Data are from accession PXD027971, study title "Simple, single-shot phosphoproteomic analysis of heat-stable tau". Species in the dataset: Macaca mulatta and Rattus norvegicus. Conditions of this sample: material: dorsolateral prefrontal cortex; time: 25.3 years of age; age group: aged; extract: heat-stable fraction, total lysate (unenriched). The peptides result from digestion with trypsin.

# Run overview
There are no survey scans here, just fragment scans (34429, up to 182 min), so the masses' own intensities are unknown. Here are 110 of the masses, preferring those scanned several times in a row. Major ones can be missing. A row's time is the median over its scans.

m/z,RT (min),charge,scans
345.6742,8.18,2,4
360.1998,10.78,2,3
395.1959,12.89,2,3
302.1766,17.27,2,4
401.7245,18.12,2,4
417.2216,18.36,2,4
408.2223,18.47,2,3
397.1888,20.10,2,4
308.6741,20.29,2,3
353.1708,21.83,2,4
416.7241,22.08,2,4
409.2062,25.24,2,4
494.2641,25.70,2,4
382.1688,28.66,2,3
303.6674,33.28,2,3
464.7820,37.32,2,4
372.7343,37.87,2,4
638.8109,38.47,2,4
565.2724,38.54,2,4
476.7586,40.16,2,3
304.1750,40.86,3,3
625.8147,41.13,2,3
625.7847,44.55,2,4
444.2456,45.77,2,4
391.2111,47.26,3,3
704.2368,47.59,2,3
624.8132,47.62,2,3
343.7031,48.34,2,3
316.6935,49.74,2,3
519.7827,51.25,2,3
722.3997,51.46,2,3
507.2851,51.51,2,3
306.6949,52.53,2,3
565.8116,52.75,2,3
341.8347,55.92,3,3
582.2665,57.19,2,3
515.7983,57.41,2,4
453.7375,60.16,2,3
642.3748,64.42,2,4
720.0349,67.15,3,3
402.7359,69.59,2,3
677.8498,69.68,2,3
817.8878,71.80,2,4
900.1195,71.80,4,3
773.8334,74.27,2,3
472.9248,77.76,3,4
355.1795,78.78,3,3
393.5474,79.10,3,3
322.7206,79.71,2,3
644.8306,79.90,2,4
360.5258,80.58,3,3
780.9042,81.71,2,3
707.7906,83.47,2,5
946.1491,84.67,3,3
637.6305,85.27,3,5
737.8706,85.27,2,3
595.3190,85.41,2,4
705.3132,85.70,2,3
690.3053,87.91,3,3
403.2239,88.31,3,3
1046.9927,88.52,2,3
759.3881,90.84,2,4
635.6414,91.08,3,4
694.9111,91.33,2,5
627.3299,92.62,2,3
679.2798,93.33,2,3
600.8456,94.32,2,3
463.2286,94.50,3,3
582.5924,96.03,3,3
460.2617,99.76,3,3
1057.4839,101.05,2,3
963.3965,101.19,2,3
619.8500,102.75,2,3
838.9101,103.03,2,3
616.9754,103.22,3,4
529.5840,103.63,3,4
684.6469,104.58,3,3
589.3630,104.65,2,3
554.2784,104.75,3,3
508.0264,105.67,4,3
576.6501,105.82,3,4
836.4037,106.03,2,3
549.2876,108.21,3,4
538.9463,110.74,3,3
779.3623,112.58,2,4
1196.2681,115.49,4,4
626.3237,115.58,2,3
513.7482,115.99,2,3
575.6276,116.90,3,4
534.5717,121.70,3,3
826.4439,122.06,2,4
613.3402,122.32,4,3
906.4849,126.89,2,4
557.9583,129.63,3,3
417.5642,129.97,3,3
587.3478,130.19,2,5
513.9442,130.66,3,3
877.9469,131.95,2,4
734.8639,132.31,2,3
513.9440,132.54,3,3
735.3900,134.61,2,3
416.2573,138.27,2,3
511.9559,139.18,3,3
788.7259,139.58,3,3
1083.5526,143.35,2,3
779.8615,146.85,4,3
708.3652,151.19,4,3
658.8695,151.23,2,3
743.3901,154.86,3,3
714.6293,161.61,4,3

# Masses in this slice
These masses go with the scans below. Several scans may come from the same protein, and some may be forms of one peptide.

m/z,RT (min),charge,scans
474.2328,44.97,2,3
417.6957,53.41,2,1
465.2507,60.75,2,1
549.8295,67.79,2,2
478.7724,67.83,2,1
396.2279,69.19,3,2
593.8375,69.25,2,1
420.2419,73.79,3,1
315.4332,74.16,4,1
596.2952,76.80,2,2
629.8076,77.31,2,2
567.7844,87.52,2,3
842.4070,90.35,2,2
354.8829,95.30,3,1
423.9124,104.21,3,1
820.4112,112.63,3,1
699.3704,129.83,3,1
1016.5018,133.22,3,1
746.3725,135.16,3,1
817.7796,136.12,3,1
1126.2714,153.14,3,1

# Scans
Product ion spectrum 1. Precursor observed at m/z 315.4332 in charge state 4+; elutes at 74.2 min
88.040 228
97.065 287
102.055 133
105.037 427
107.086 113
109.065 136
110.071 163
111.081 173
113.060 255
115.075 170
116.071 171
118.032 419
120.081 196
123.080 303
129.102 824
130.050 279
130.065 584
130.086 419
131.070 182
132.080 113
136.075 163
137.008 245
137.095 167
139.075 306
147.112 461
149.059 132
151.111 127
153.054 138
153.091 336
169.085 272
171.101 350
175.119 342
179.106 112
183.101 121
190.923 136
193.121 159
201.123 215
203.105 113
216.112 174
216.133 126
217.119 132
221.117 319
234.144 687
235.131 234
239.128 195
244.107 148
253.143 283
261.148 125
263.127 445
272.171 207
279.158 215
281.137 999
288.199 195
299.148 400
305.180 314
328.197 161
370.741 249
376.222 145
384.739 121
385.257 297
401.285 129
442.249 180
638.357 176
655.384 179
Likeliest peptide: KRLQELDAASK
Confidence: near certain, 99%
Protein: Clathrin light chain (CLTB, H9FPR6)
What each peak is:
88.040 → imm(D)
102.055 → imm(E)
109.065 → y2-NH3++
129.102 → y1-H2O
130.086 → y1-NH3
147.112 → y1
216.112 → y8++++
216.133 → y2-H2O
217.119 → y2-NH3
234.144 → y2
305.180 → y3
328.197 → b5++
376.222 → y4
384.739 → b6++
442.249 → b7++
638.357 → b5-NH3
655.384 → b5

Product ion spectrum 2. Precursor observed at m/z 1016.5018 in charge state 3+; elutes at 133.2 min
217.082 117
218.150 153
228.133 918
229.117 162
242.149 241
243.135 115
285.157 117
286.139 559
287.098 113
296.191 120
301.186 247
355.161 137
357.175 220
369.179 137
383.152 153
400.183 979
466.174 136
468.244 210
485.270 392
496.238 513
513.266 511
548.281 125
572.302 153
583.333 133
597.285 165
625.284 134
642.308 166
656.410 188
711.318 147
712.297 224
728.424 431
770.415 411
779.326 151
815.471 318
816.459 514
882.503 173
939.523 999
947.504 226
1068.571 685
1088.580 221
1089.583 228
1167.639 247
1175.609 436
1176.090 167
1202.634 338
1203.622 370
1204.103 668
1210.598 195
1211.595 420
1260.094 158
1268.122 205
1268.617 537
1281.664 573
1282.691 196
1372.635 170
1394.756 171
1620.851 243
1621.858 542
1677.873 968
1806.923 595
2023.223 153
Likeliest peptide: GDINIEGPSMNIEGPELNVEGPEGGLKGPK
Confidence: near certain, 99%
Protein: AHNAK nucleoprotein (AHNAK, F6S2X3)
What each peak is:
228.133 → IN internal
229.117 → DI internal
243.135 → IE internal
286.139 → b3
301.186 → y3
357.175 → NIE internal
383.152 → b4-NH3
400.183 → b4
485.270 → a5
496.238 → b5-NH3
513.266 → b5
625.284 → b6-NH3
642.308 → b6
656.410 → y7
882.503 → y9
939.523 → y10
1068.571 → y11
1167.639 → y12
1268.122 → y25++
1268.617 → y25++ isotope
1281.664 → y13
1394.756 → y14
1620.851 → y16
1677.873 → y17
1806.923 → y18

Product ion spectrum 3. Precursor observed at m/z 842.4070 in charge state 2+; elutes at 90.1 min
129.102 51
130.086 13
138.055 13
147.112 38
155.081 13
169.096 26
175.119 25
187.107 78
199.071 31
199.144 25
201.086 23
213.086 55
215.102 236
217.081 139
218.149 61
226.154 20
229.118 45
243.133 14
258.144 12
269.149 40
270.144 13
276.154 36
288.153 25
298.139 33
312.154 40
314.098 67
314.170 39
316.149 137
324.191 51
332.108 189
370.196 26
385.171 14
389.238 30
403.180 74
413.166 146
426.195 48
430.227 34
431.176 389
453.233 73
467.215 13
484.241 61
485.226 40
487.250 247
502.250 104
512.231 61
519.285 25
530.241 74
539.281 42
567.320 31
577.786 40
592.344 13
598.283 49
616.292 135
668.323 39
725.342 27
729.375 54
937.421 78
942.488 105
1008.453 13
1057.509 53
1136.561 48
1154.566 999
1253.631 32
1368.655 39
Likeliest peptide: VDTDVPDVNIEGPDAK
Confidence: near certain, 99%
Protein: AHNAK nucleoprotein (AHNAK, F6S2X3)
What each peak is:
129.102 → y1-H2O
130.086 → y1-NH3
147.112 → y1
155.081 → GP internal
187.107 → a2
199.071 → DT-H2O internal
213.086 → PD internal
215.102 → b2
217.081 → DT internal
218.149 → y2
243.133 → IE internal
288.153 → a3
298.139 → b3-H2O
312.154 → DVP internal
314.098 → DTD-H2O internal
316.149 → b3
332.108 → DTD internal
403.180 → a4
413.166 → b4-H2O
426.195 → PDVN internal
430.227 → y4
431.176 → b4
487.250 → y5
502.250 → a5
512.231 → b5-H2O
530.241 → b5
539.281 → PDVNI internal
577.786 → y11++
598.283 → y6-H2O
616.292 → y6
668.323 → PDVNIE internal
729.375 → y7
937.421 → b9-H2O
942.488 → y9
1057.509 → y10
1136.561 → y11-H2O
1154.566 → y11
1253.631 → y12
1368.655 → y13

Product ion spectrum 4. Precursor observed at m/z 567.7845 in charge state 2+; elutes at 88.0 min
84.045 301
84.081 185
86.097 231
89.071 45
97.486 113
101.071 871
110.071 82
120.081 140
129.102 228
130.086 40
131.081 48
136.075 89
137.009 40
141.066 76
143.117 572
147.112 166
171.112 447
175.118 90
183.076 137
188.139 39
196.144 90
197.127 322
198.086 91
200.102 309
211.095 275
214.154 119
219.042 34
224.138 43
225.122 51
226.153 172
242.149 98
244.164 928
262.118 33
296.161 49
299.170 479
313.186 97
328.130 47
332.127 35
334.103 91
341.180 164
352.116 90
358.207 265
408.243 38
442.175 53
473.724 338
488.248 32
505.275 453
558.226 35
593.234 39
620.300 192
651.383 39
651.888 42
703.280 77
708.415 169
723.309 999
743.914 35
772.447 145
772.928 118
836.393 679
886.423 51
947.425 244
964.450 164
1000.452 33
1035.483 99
Likeliest peptide: VAQLCDFNPK
Confidence: near certain, 99%
Protein: Clathrin light chain (CLTB, H9FPR6)
What each peak is:
84.045 → imm(Q-NH3)
84.081 → imm(K-NH3)
86.097 → imm(L/I)
101.071 → imm(Q)
120.081 → imm(F)
129.102 → y1-H2O
130.086 → y1-NH3
143.117 → a2
147.112 → y1
171.112 → b2
200.102 → AQ internal
214.154 → QL-CO internal
219.042 → CD internal
226.153 → y2-H2O
242.149 → QL internal
244.164 → y2
262.118 → FN internal
299.170 → b3
313.186 → AQL internal
332.127 → LCD internal
341.180 → y3-NH3
358.207 → y3
473.724 → y8-H2O++
488.248 → y4-NH3
505.275 → y4
620.300 → y5
723.309 → y6
836.393 → y7
947.425 → y8-NH3
964.450 → y8
1035.483 → y9

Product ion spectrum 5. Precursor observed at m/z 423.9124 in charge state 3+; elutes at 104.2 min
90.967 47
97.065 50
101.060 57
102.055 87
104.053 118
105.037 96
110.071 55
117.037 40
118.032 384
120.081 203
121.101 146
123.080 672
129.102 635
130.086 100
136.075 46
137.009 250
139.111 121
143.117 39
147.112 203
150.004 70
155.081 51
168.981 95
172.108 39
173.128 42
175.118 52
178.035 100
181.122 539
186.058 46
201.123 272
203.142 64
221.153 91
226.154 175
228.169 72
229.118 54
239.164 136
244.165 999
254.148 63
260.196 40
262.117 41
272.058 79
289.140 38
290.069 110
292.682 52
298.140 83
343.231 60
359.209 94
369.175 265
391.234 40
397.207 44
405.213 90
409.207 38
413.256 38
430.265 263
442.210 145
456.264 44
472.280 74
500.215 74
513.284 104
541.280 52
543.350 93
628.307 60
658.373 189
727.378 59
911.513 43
Likeliest peptide: VKMPGVDISVPK
Confidence: near certain, 99%
Protein: AHNAK nucleoprotein (AHNAK, F6S2X3)
What each peak is:
104.053 → imm(M)
129.102 → y1-H2O
130.086 → y1-NH3
147.112 → y1
226.154 → y2-H2O
228.169 → b2
244.165 → y2
254.148 → PGV internal
343.231 → y3
359.209 → b3
369.175 → PGVD internal
430.265 → y4
456.264 → b4
513.284 → b5
543.350 → y5
658.373 → y6
727.378 → b7
911.513 → y9

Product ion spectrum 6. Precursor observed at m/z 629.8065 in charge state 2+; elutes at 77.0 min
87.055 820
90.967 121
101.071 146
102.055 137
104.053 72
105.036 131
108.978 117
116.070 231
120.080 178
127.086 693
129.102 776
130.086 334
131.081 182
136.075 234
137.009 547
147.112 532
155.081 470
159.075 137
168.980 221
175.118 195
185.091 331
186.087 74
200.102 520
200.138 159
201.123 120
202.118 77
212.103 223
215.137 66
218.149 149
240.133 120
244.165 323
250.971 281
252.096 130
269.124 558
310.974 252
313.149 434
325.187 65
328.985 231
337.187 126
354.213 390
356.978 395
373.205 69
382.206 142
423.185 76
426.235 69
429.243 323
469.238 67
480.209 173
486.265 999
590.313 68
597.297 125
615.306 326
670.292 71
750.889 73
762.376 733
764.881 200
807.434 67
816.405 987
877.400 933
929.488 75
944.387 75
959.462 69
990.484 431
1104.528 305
Likeliest peptide: GPNLDFEGPNAK
Confidence: near certain, 99%
Protein: AHNAK nucleoprotein (AHNAK, F6S2X3)
What each peak is:
87.055 → imm(N)
102.055 → imm(E)
120.080 → imm(F)
127.086 → a2
129.102 → y1-H2O
130.086 → y1-NH3
147.112 → y1
155.081 → b2
186.087 → NA internal
200.138 → y2-H2O
201.123 → y2-NH3
212.103 → PN internal
218.149 → y2
252.096 → b3-NH3
269.124 → b3
325.187 → PNL internal
354.213 → a4
382.206 → b4
429.243 → y4
469.238 → y5-NH3
480.209 → b5-NH3
486.265 → y5
597.297 → y6-H2O
615.306 → y6
762.376 → y7
877.400 → y8
990.484 → y9
1104.528 → y10

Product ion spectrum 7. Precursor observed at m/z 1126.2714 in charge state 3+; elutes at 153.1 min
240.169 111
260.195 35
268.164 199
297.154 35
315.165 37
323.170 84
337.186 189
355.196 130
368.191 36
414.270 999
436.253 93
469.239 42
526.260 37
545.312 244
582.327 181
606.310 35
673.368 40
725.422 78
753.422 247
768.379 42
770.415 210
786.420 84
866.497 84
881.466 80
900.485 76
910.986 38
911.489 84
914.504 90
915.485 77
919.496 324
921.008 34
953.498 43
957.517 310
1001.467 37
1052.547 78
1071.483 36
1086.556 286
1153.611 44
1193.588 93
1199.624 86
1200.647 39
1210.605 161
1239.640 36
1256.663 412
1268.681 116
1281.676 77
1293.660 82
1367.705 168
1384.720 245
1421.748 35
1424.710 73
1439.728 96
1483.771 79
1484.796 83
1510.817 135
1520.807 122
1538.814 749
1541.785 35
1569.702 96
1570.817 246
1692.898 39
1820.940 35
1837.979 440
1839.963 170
Likeliest peptide: GSLGATGEIKGPTVGGGVPGISVQGLEGNLQMPGIK via the M+1 peak
Confidence: near certain, 99%
Protein: AHNAK nucleoprotein (AHNAK, F6S2X3)
What each peak is:
260.195 → y2
268.164 → PGI internal
297.154 → b4-H2O
315.165 → b4
337.186 → y6++
355.196 → GPTV internal
368.191 → b5-H2O
414.270 → y4
469.239 → b6-H2O
526.260 → b7-H2O
545.312 → y5
582.327 → PGISVQ internal
673.368 → y6
768.379 → b9-H2O
900.485 → y8
910.986 → y18-NH3++
911.489 → y18-NH3++ isotope
914.504 → b10
919.496 → y18++
953.498 → b11-H2O
957.517 → y9
1086.556 → y10
1199.624 → y11
1239.640 → y12-NH3
1256.663 → y12
1268.681 → b14
1367.705 → y13-NH3
1384.720 → y13
1421.748 → b17-H2O
1439.728 → b17
1483.771 → y14
1510.817 → a18
1520.807 → b18-H2O
1538.814 → b18
1570.817 → y15
1692.898 → b20
1820.940 → y18-NH3
1837.979 → y18

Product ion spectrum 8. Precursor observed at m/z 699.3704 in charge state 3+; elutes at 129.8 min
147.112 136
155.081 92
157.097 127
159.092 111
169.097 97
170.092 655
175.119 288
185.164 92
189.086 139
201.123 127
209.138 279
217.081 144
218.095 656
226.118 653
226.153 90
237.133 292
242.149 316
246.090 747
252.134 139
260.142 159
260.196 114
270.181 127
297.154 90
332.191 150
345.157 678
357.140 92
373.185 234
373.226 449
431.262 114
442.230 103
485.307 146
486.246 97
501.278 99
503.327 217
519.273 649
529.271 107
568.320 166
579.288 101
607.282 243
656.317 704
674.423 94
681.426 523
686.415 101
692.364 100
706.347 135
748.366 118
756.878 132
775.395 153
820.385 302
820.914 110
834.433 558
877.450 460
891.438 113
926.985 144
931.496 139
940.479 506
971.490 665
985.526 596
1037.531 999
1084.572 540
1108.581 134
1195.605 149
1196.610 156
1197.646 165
Likeliest peptide: MKLPQFGVSAPGSDLHVNAK
Confidence: near certain, 99%
Protein: AHNAK nucleoprotein (AHNAK, F6S2X3)
What each peak is:
147.112 → y1
201.123 → y2-NH3
226.118 → APG internal
260.142 → b2
332.191 → y3
357.140 → PGSD internal
373.185 → PQF internal
373.226 → b3
431.262 → y4
442.230 → y8++
486.246 → b9-NH3++
519.273 → y10++
529.271 → PQFGV internal
568.320 → y5
607.282 → PGSDLH internal
940.479 → y9
971.490 → b9-NH3
1037.531 → y10
1108.581 → y11
1195.605 → y12
1196.610 → b12-NH3

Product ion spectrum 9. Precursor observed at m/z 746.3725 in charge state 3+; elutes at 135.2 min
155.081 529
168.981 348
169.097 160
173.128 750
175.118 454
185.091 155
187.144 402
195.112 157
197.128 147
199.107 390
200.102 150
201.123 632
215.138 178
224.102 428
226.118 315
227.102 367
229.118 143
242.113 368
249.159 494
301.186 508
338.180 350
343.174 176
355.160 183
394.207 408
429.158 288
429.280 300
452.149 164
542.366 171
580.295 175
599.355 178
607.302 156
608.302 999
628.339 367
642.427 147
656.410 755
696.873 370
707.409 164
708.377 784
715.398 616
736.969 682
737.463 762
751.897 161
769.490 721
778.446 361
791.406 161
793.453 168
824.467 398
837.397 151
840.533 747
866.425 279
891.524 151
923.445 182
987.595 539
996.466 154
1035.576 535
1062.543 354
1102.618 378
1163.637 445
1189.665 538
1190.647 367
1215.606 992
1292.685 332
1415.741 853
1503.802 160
Likeliest peptide: GPSFNMTSPESDFAINLKGPK
Confidence: very likely, 90%
Protein: AHNAK nucleoprotein (AHNAK, F6S2X3)
What each peak is:
155.081 → b2
224.102 → b3-H2O
242.113 → b3
301.186 → y3
429.158 → PESD internal
429.280 → y4
542.366 → y5
656.410 → y6
708.377 → y13++
751.897 → y14++
769.490 → y7
840.533 → y8
987.595 → y9
1102.618 → y10
1189.665 → y11
1415.741 → y13

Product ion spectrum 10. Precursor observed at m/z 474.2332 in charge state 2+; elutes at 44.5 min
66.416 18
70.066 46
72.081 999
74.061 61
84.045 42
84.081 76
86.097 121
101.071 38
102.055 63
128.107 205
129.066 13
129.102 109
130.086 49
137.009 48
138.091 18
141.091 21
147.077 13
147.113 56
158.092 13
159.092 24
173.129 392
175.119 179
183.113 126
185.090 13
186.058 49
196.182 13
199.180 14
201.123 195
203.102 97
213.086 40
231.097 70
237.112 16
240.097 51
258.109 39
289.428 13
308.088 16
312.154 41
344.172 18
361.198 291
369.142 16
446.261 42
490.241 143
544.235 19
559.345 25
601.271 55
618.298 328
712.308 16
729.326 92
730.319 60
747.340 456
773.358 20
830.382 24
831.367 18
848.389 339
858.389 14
Likeliest peptide: VTEQEWR
Confidence: near certain, 99%
Protein: Clathrin light chain (CLTB, H9FPR6)
What each peak is:
72.081 → imm(V)
74.061 → imm(T)
84.045 → imm(E-H2O)
101.071 → imm(Q)
102.055 → imm(E)
158.092 → y1-NH3
159.092 → imm(W)
173.129 → a2
175.119 → y1
183.113 → b2-H2O
201.123 → b2
203.102 → TE-CO internal
213.086 → TE-H2O internal
231.097 → TE internal
240.097 → EQ-H2O internal
258.109 → EQ internal
312.154 → b3-H2O
344.172 → y2-NH3
361.198 → y2
490.241 → y3
601.271 → y4-NH3
618.298 → y4
729.326 → y5-H2O
730.319 → y5-NH3
747.340 → y5
830.382 → y6-H2O
831.367 → y6-NH3
848.389 → y6

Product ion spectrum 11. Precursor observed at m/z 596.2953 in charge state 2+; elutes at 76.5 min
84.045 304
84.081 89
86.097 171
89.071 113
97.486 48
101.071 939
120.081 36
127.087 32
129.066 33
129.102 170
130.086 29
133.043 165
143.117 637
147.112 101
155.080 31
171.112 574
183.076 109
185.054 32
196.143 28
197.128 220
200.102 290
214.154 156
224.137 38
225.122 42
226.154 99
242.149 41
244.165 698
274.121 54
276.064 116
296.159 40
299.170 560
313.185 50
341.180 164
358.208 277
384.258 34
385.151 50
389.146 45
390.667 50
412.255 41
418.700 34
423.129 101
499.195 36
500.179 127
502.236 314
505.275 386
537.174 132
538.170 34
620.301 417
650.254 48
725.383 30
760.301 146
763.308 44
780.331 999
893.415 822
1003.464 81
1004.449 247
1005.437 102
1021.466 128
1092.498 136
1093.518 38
Against scan 4, the neutral mass is about 57.02 Da heavier. Shared peaks include scan 4's b2, b3, y1, y2, y3, y4 and y5. Moved by the same mass: scan 4's y6 to 780.331, y7 to 893.415, y8 to 1021.466.
Likeliest peptide: VAQLC(cam)DFNPK
Confidence: near certain, 99%
Protein: Clathrin light chain (CLTB, H9FPR6)
What each peak is:
84.045 → imm(Q-NH3)
84.081 → imm(K-NH3)
86.097 → imm(L/I)
101.071 → imm(Q)
120.081 → imm(F)
129.102 → y1-H2O
130.086 → y1-NH3
133.043 → imm(C(cam))
143.117 → a2
147.112 → y1
171.112 → b2
200.102 → AQ internal
214.154 → QL-CO internal
226.154 → y2-H2O
242.149 → QL internal
244.165 → y2
274.121 → LC(cam) internal
276.064 → C(cam)D internal
299.170 → b3
313.185 → AQL internal
341.180 → y3-NH3
358.208 → y3
384.258 → a4
389.146 → LC(cam)D internal
390.667 → y6++
412.255 → b4
423.129 → C(cam)DF internal
502.236 → y8-H2O++
505.275 → y4
537.174 → C(cam)DFN internal
620.301 → y5
763.308 → y6-NH3
780.331 → y6
893.415 → y7
1003.464 → y8-H2O
1004.449 → y8-NH3
1021.466 → y8

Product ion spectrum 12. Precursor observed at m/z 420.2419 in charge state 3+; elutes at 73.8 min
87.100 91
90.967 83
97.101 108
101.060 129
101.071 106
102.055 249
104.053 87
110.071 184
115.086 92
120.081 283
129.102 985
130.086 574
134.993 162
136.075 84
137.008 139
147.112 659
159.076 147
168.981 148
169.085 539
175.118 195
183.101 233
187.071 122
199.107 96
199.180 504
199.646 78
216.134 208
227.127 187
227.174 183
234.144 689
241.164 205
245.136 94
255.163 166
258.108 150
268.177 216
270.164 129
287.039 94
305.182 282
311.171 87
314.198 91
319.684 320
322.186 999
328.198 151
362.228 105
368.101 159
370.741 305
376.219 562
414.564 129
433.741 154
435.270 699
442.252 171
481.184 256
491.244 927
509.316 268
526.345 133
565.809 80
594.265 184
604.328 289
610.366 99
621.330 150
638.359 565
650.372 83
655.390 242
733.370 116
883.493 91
Same neutral mass as scan 1, at another charge and at about the same time. Shared peaks include scan 1's b5, b5++, b7++, y1, y2, y3 and y4.
Likeliest peptide: KRLQELDAASK
Confidence: near certain, 99%
Protein: Clathrin light chain (CLTB, H9FPR6)
What each peak is:
101.071 → imm(Q)
102.055 → imm(E)
129.102 → y1-H2O
130.086 → y1-NH3
147.112 → y1
159.076 → AS internal
187.071 → DA internal
199.646 → b3++
216.134 → y2-H2O
234.144 → y2
255.163 → b4-NH3++
258.108 → QE internal
268.177 → b2-NH3
305.182 → y3
319.684 → b5-NH3++
328.198 → b5++
376.219 → y4
414.564 → prec-NH3+++
433.741 → b7-NH3++
442.252 → b7++
491.244 → y5
509.316 → b4-NH3
526.345 → b4
565.809 → y10++
604.328 → y6
638.359 → b5-NH3
655.390 → b5
733.370 → y7
883.493 → b7

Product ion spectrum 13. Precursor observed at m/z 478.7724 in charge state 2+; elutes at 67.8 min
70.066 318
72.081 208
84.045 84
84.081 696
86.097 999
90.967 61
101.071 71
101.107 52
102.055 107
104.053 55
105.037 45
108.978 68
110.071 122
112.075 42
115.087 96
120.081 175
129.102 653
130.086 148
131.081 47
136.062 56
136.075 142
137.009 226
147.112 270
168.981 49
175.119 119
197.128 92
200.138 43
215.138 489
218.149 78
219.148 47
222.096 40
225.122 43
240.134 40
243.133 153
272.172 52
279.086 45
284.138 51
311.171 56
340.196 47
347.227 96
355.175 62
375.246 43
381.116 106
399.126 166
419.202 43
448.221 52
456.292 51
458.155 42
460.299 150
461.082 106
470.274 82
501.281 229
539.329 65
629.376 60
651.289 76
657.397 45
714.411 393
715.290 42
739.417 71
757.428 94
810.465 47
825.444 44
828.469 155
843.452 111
Likeliest peptide: LEGPNVSLK
Confidence: near certain, 99%
Protein: AHNAK nucleoprotein (AHNAK, F6S2X3)
What each peak is:
70.066 → imm(P)
72.081 → imm(V)
84.045 → imm(E-H2O)
84.081 → imm(K-NH3)
86.097 → imm(L/I)
101.107 → imm(K)
102.055 → imm(E)
129.102 → y1-H2O
130.086 → y1-NH3
147.112 → y1
215.138 → a2
225.122 → b2-H2O
243.133 → b2
311.171 → PNV internal
347.227 → y3
714.411 → y7
825.444 → y8-H2O
843.452 → y8
Likely co-fragmented peptide: KAQKPWAK, charge 2, m/z 478.79; its peaks: b2 200.138, y2 218.149, b4 456.292, y4 501.281, y5 629.376, y6 757.428, b7 810.465, y7 828.469

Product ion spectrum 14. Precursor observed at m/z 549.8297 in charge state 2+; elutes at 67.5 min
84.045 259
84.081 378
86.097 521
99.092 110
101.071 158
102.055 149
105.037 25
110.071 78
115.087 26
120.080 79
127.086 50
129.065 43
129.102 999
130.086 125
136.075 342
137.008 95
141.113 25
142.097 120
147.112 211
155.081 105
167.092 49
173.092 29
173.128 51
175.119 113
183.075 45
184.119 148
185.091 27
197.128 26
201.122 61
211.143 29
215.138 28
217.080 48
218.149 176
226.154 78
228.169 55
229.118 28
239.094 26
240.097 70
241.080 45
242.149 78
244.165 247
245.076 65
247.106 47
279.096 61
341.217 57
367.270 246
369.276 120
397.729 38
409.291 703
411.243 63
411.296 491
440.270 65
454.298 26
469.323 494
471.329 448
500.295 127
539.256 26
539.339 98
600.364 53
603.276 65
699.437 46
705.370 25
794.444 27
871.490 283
Likeliest peptide: VKGDVGVSLPK
Confidence: near certain, 99%
Protein: AHNAK nucleoprotein (AHNAK, F6S2X3)
What each peak is:
84.081 → imm(K-NH3)
86.097 → imm(L/I)
129.102 → y1-H2O
130.086 → y1-NH3
147.112 → y1
211.143 → b2-NH3
226.154 → y2-H2O
228.169 → b2
244.165 → y2
341.217 → y7-H2O++
500.295 → y10++
600.364 → y6
699.437 → y7
871.490 → y9

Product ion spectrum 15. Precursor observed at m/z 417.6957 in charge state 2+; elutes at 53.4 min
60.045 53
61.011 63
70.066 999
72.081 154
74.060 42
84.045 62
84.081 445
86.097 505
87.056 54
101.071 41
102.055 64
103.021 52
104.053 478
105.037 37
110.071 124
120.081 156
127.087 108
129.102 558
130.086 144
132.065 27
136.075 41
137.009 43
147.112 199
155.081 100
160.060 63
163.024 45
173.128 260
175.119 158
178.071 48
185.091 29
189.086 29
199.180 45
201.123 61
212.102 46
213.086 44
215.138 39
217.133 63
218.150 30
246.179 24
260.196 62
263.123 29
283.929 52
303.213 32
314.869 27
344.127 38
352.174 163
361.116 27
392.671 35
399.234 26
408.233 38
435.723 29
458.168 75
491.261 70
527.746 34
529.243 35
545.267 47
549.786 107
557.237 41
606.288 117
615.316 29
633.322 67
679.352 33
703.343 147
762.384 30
Likeliest peptide: MPDMNVK
Confidence: near certain, 99%
Protein: AHNAK nucleoprotein (AHNAK, F6S2X3)
What each peak is:
70.066 → imm(P)
72.081 → imm(V)
84.081 → imm(K-NH3)
87.056 → imm(N)
104.053 → imm(M)
129.102 → y1-H2O
130.086 → y1-NH3
147.112 → y1
246.179 → y2
344.127 → b3
352.174 → y6++
361.116 → DMN internal
458.168 → PDMN internal
491.261 → y4
557.237 → PDMNV internal
606.288 → y5
703.343 → y6

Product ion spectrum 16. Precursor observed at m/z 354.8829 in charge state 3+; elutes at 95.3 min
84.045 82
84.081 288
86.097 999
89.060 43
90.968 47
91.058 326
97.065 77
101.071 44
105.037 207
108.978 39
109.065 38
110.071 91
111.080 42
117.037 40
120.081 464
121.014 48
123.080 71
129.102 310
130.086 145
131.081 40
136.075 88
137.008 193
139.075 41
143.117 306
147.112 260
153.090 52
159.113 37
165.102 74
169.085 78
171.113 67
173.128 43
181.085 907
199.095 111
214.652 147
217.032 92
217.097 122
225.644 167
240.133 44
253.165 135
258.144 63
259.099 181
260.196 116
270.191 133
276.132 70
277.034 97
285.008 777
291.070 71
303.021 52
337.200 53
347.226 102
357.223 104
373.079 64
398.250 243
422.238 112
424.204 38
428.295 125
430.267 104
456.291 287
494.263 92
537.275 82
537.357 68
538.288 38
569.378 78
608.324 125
Likeliest peptide: LRSVLM(ox)SLK
Confidence: near certain, 99%
Protein: Clathrin light chain (CLTB, H9FPR6)
What each peak is:
84.081 → imm(K-NH3)
86.097 → imm(L/I)
129.102 → y1-H2O
130.086 → y1-NH3
147.112 → y1
253.165 → b2-NH3
260.196 → y2
270.191 → b2
347.226 → y3
357.223 → b3
428.295 → a4
430.267 → y4-CH4SO
456.291 → b4
494.263 → y4
569.378 → b5

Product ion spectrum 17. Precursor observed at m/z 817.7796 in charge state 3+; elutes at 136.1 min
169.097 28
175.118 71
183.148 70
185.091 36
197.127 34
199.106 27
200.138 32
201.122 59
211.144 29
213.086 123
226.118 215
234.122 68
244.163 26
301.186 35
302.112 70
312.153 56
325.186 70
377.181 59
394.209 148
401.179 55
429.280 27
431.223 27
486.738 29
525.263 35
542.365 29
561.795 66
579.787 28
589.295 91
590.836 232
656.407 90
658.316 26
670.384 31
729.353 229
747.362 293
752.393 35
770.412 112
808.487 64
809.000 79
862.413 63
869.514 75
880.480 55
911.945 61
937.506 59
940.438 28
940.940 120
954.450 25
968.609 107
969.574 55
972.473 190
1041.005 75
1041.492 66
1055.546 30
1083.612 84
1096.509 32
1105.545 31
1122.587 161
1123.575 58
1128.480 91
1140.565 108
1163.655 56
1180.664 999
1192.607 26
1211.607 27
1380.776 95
Likeliest peptide: TPSFGVSAPQVSIPDVNVNLKGPK
Confidence: near certain, 98%
Protein: AHNAK nucleoprotein (AHNAK, F6S2X3)
What each peak is:
169.097 → AP internal
183.148 → IP-CO internal
185.091 → PS internal
199.106 → b2
201.122 → SI internal
211.144 → IP internal
213.086 → PD internal
226.118 → PQ internal
244.163 → y2
301.186 → y3
312.153 → PDV internal
325.186 → PQV internal
429.280 → y4
525.263 → PDVNV internal
542.365 → y5
589.295 → b6
590.836 → y11++
656.407 → y6
658.316 → b7-H2O
729.353 → b8-H2O
747.362 → b8
869.514 → y8
972.473 → b10
1083.612 → y10
1140.565 → b12-H2O
1180.664 → y11
1380.776 → y13

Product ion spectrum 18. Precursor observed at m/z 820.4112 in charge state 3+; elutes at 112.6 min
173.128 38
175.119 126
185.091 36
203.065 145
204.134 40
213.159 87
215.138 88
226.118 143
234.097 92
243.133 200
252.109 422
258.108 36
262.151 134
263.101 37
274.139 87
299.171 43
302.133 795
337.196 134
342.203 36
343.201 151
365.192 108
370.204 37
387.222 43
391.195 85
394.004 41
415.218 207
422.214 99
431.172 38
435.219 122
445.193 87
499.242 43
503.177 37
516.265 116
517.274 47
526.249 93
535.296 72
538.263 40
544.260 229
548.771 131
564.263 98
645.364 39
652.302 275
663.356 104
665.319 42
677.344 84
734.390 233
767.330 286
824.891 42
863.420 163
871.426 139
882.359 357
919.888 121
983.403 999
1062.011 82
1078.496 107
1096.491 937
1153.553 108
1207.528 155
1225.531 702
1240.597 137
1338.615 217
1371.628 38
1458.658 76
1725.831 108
Likeliest peptide: GGHIGLQAPGLSMSGPQGHLESGSGK
Confidence: near certain, 99%
Protein: AHNAK nucleoprotein (AHNAK, F6S2X3)
What each peak is:
204.134 → y2
226.118 → APG internal
234.097 → b3-H2O
252.109 → b3
274.139 → y3-NH3
299.171 → GLQ internal
337.196 → a4
365.192 → b4
422.214 → b5
435.219 → y5
535.296 → b6
548.771 → y11++
564.263 → y6
663.356 → b7
677.344 → y7
734.390 → b8
863.420 → y18++
871.426 → y9
1153.553 → y12
1240.597 → y13
1371.628 → y14
1458.658 → y15
1725.831 → y18

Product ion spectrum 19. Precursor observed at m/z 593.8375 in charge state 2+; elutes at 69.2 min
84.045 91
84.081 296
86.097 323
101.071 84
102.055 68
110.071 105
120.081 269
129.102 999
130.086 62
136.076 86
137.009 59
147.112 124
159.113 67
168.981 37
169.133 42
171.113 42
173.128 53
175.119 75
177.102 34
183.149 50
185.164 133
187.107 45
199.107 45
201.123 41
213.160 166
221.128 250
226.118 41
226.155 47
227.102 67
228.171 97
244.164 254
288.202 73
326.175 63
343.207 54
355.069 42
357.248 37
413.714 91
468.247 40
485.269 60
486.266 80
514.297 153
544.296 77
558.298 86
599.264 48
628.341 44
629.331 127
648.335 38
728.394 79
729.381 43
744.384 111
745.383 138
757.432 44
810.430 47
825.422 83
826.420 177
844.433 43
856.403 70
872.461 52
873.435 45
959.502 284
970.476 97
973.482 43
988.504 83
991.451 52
Likeliest peptide: VKSDVDVSLPK
Confidence: very likely, 95%
Protein: AHNAK nucleoprotein (AHNAK, F6S2X3)
What each peak is:
84.081 → imm(K-NH3)
86.097 → imm(L/I)
129.102 → y1-H2O
130.086 → y1-NH3
147.112 → y1
226.155 → y2-H2O
228.171 → b2
244.164 → y2
357.248 → y3
544.296 → y10++
757.432 → y7
872.461 → y8
959.502 → y9
Likely co-fragmented peptide: VLFPGNAPQNK, charge 2, m/z 592.82; its peaks: b2 213.160, y4 486.266, b5 514.297, b6 628.341, y8 825.422

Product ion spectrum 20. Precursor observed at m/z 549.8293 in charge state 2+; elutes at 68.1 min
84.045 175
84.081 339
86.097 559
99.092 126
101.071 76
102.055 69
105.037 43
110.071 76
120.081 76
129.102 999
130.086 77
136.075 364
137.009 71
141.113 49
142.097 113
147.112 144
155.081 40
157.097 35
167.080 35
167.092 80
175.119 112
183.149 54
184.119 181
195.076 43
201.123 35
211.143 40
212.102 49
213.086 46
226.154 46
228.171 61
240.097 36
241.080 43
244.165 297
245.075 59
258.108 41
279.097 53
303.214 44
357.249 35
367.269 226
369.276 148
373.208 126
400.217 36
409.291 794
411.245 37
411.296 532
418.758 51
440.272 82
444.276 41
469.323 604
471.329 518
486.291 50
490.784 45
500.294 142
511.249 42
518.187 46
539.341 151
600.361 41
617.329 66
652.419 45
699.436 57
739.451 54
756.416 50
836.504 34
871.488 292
Same precursor as scan 14. Shared peaks include scan 14's b2, y1, y2, y7, y9 and y10++.
Likeliest peptide: VKGDVGVSLPK
Confidence: near certain, 99%
Protein: AHNAK nucleoprotein (AHNAK, F6S2X3)
What each peak is:
84.081 → imm(K-NH3)
86.097 → imm(L/I)
129.102 → y1-H2O
130.086 → y1-NH3
147.112 → y1
211.143 → b2-NH3
226.154 → y2-H2O
228.171 → b2
244.165 → y2
357.249 → y3
400.217 → b4
444.276 → y4
500.294 → y10++
699.436 → y7
871.488 → y9
Likely co-fragmented peptide: QEYDESGPSIVHRK, charge 3, m/z 548.94; its peaks: b2 258.108, y2 303.214, y3 440.272, y4 539.341, y5 652.419, y6 739.451, y7 836.504

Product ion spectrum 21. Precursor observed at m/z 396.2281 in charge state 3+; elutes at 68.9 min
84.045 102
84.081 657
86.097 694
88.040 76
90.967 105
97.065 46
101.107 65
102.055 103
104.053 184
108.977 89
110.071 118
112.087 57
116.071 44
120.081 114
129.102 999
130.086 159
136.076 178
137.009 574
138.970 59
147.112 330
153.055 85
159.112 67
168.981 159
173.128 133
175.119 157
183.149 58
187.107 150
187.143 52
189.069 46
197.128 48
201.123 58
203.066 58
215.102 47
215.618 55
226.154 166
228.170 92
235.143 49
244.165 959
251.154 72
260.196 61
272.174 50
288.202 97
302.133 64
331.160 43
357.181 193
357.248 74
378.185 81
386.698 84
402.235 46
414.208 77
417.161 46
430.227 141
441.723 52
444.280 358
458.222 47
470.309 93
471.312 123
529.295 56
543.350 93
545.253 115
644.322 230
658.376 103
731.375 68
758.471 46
Same neutral mass as scan 19, at another charge and at about the same time. The peaks in common include that scan's b2, y1, y2 and y3.
Likeliest peptide: VKSDVDVSLPK
Confidence: near certain, 99%
Protein: AHNAK nucleoprotein (AHNAK, F6S2X3)
What each peak is:
84.081 → imm(K-NH3)
86.097 → imm(L/I)
88.040 → imm(D)
101.107 → imm(K)
129.102 → y1-H2O
130.086 → y1-NH3
147.112 → y1
215.618 → b4++
226.154 → y2-H2O
228.170 → b2
244.165 → y2
302.133 → SDV internal
331.160 → KSD internal
357.248 → y3
402.235 → a4
417.161 → SDVD internal
430.227 → b4
444.280 → y4
529.295 → b5
543.350 → y5
644.322 → b6
658.376 → y6

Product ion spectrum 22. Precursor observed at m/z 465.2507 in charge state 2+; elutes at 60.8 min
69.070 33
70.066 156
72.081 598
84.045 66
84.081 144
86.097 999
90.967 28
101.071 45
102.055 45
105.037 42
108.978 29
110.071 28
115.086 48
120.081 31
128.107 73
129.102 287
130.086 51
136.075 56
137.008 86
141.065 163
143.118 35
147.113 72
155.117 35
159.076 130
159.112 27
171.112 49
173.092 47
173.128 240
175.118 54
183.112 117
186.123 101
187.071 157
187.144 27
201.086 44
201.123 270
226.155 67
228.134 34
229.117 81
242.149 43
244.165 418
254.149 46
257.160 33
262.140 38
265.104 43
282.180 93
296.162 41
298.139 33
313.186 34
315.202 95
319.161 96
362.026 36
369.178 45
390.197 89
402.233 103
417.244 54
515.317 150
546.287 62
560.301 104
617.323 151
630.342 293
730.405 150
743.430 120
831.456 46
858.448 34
Likeliest peptide: ADIDISAPK
Confidence: near certain, 99%
Protein: AHNAK nucleoprotein (AHNAK, F6S2X3)
What each peak is:
70.066 → imm(P)
84.081 → imm(K-NH3)
86.097 → imm(L/I)
129.102 → y1-H2O
130.086 → y1-NH3
147.113 → y1
159.076 → a2
187.071 → b2
226.155 → y2-H2O
244.165 → y2
315.202 → y3
402.233 → y4
515.317 → y5
630.342 → y6
743.430 → y7
858.448 → y8

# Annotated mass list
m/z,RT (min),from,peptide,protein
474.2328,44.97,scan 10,VTEQEWR,CLTB
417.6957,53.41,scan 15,MPDMNVK,AHNAK
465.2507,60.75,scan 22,ADIDISAPK,AHNAK
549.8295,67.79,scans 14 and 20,VKGDVGVSLPK,AHNAK
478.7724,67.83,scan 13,LEGPNVSLK,AHNAK
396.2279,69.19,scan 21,VKSDVDVSLPK,AHNAK
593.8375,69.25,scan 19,VKSDVDVSLPK,AHNAK
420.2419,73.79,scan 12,KRLQELDAASK,CLTB
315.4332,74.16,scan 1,KRLQELDAASK,CLTB
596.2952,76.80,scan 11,VAQLC(cam)DFNPK,CLTB
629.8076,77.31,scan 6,GPNLDFEGPNAK,AHNAK
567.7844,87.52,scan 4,VAQLCDFNPK,CLTB
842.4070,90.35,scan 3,VDTDVPDVNIEGPDAK,AHNAK
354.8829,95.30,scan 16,LRSVLM(ox)SLK,CLTB
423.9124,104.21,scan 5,VKMPGVDISVPK,AHNAK
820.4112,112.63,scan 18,GGHIGLQAPGLSMSGPQGHLESGSGK,AHNAK
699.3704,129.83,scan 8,MKLPQFGVSAPGSDLHVNAK,AHNAK
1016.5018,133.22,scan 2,GDINIEGPSMNIEGPELNVEGPEGGLKGPK,AHNAK
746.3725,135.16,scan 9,GPSFNMTSPESDFAINLKGPK,AHNAK
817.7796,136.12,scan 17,TPSFGVSAPQVSIPDVNVNLKGPK,AHNAK
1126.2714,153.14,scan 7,GSLGATGEIKGPTVGGGVPGISVQGLEGNLQMPGIK via the M+1 peak,AHNAK

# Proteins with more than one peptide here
- Scans 1, 4, 10, 11, 12 and 16: 4 peptides of Clathrin light chain (CLTB, H9FPR6). These scans cover residues 112-129, 195-204 and 215-223 of its 229 residues.
- Scans 2, 3, 5, 6, 7, 8, 9, 13, 14, 15, 17, 18, 19, 20, 21 and 22: 14 peptides of AHNAK nucleoprotein (AHNAK, F6S2X3). These scans cover residues 3436-3465, 3468-3474, 3822-3832, 4278-4286, 4334-4344, 4751-4766, 4822-4833, 5078-5089, 5119-5142, 5208-5216, 5341-5360, 5398-5433, 5480-5500 and 5565-5590 of its 5825 residues.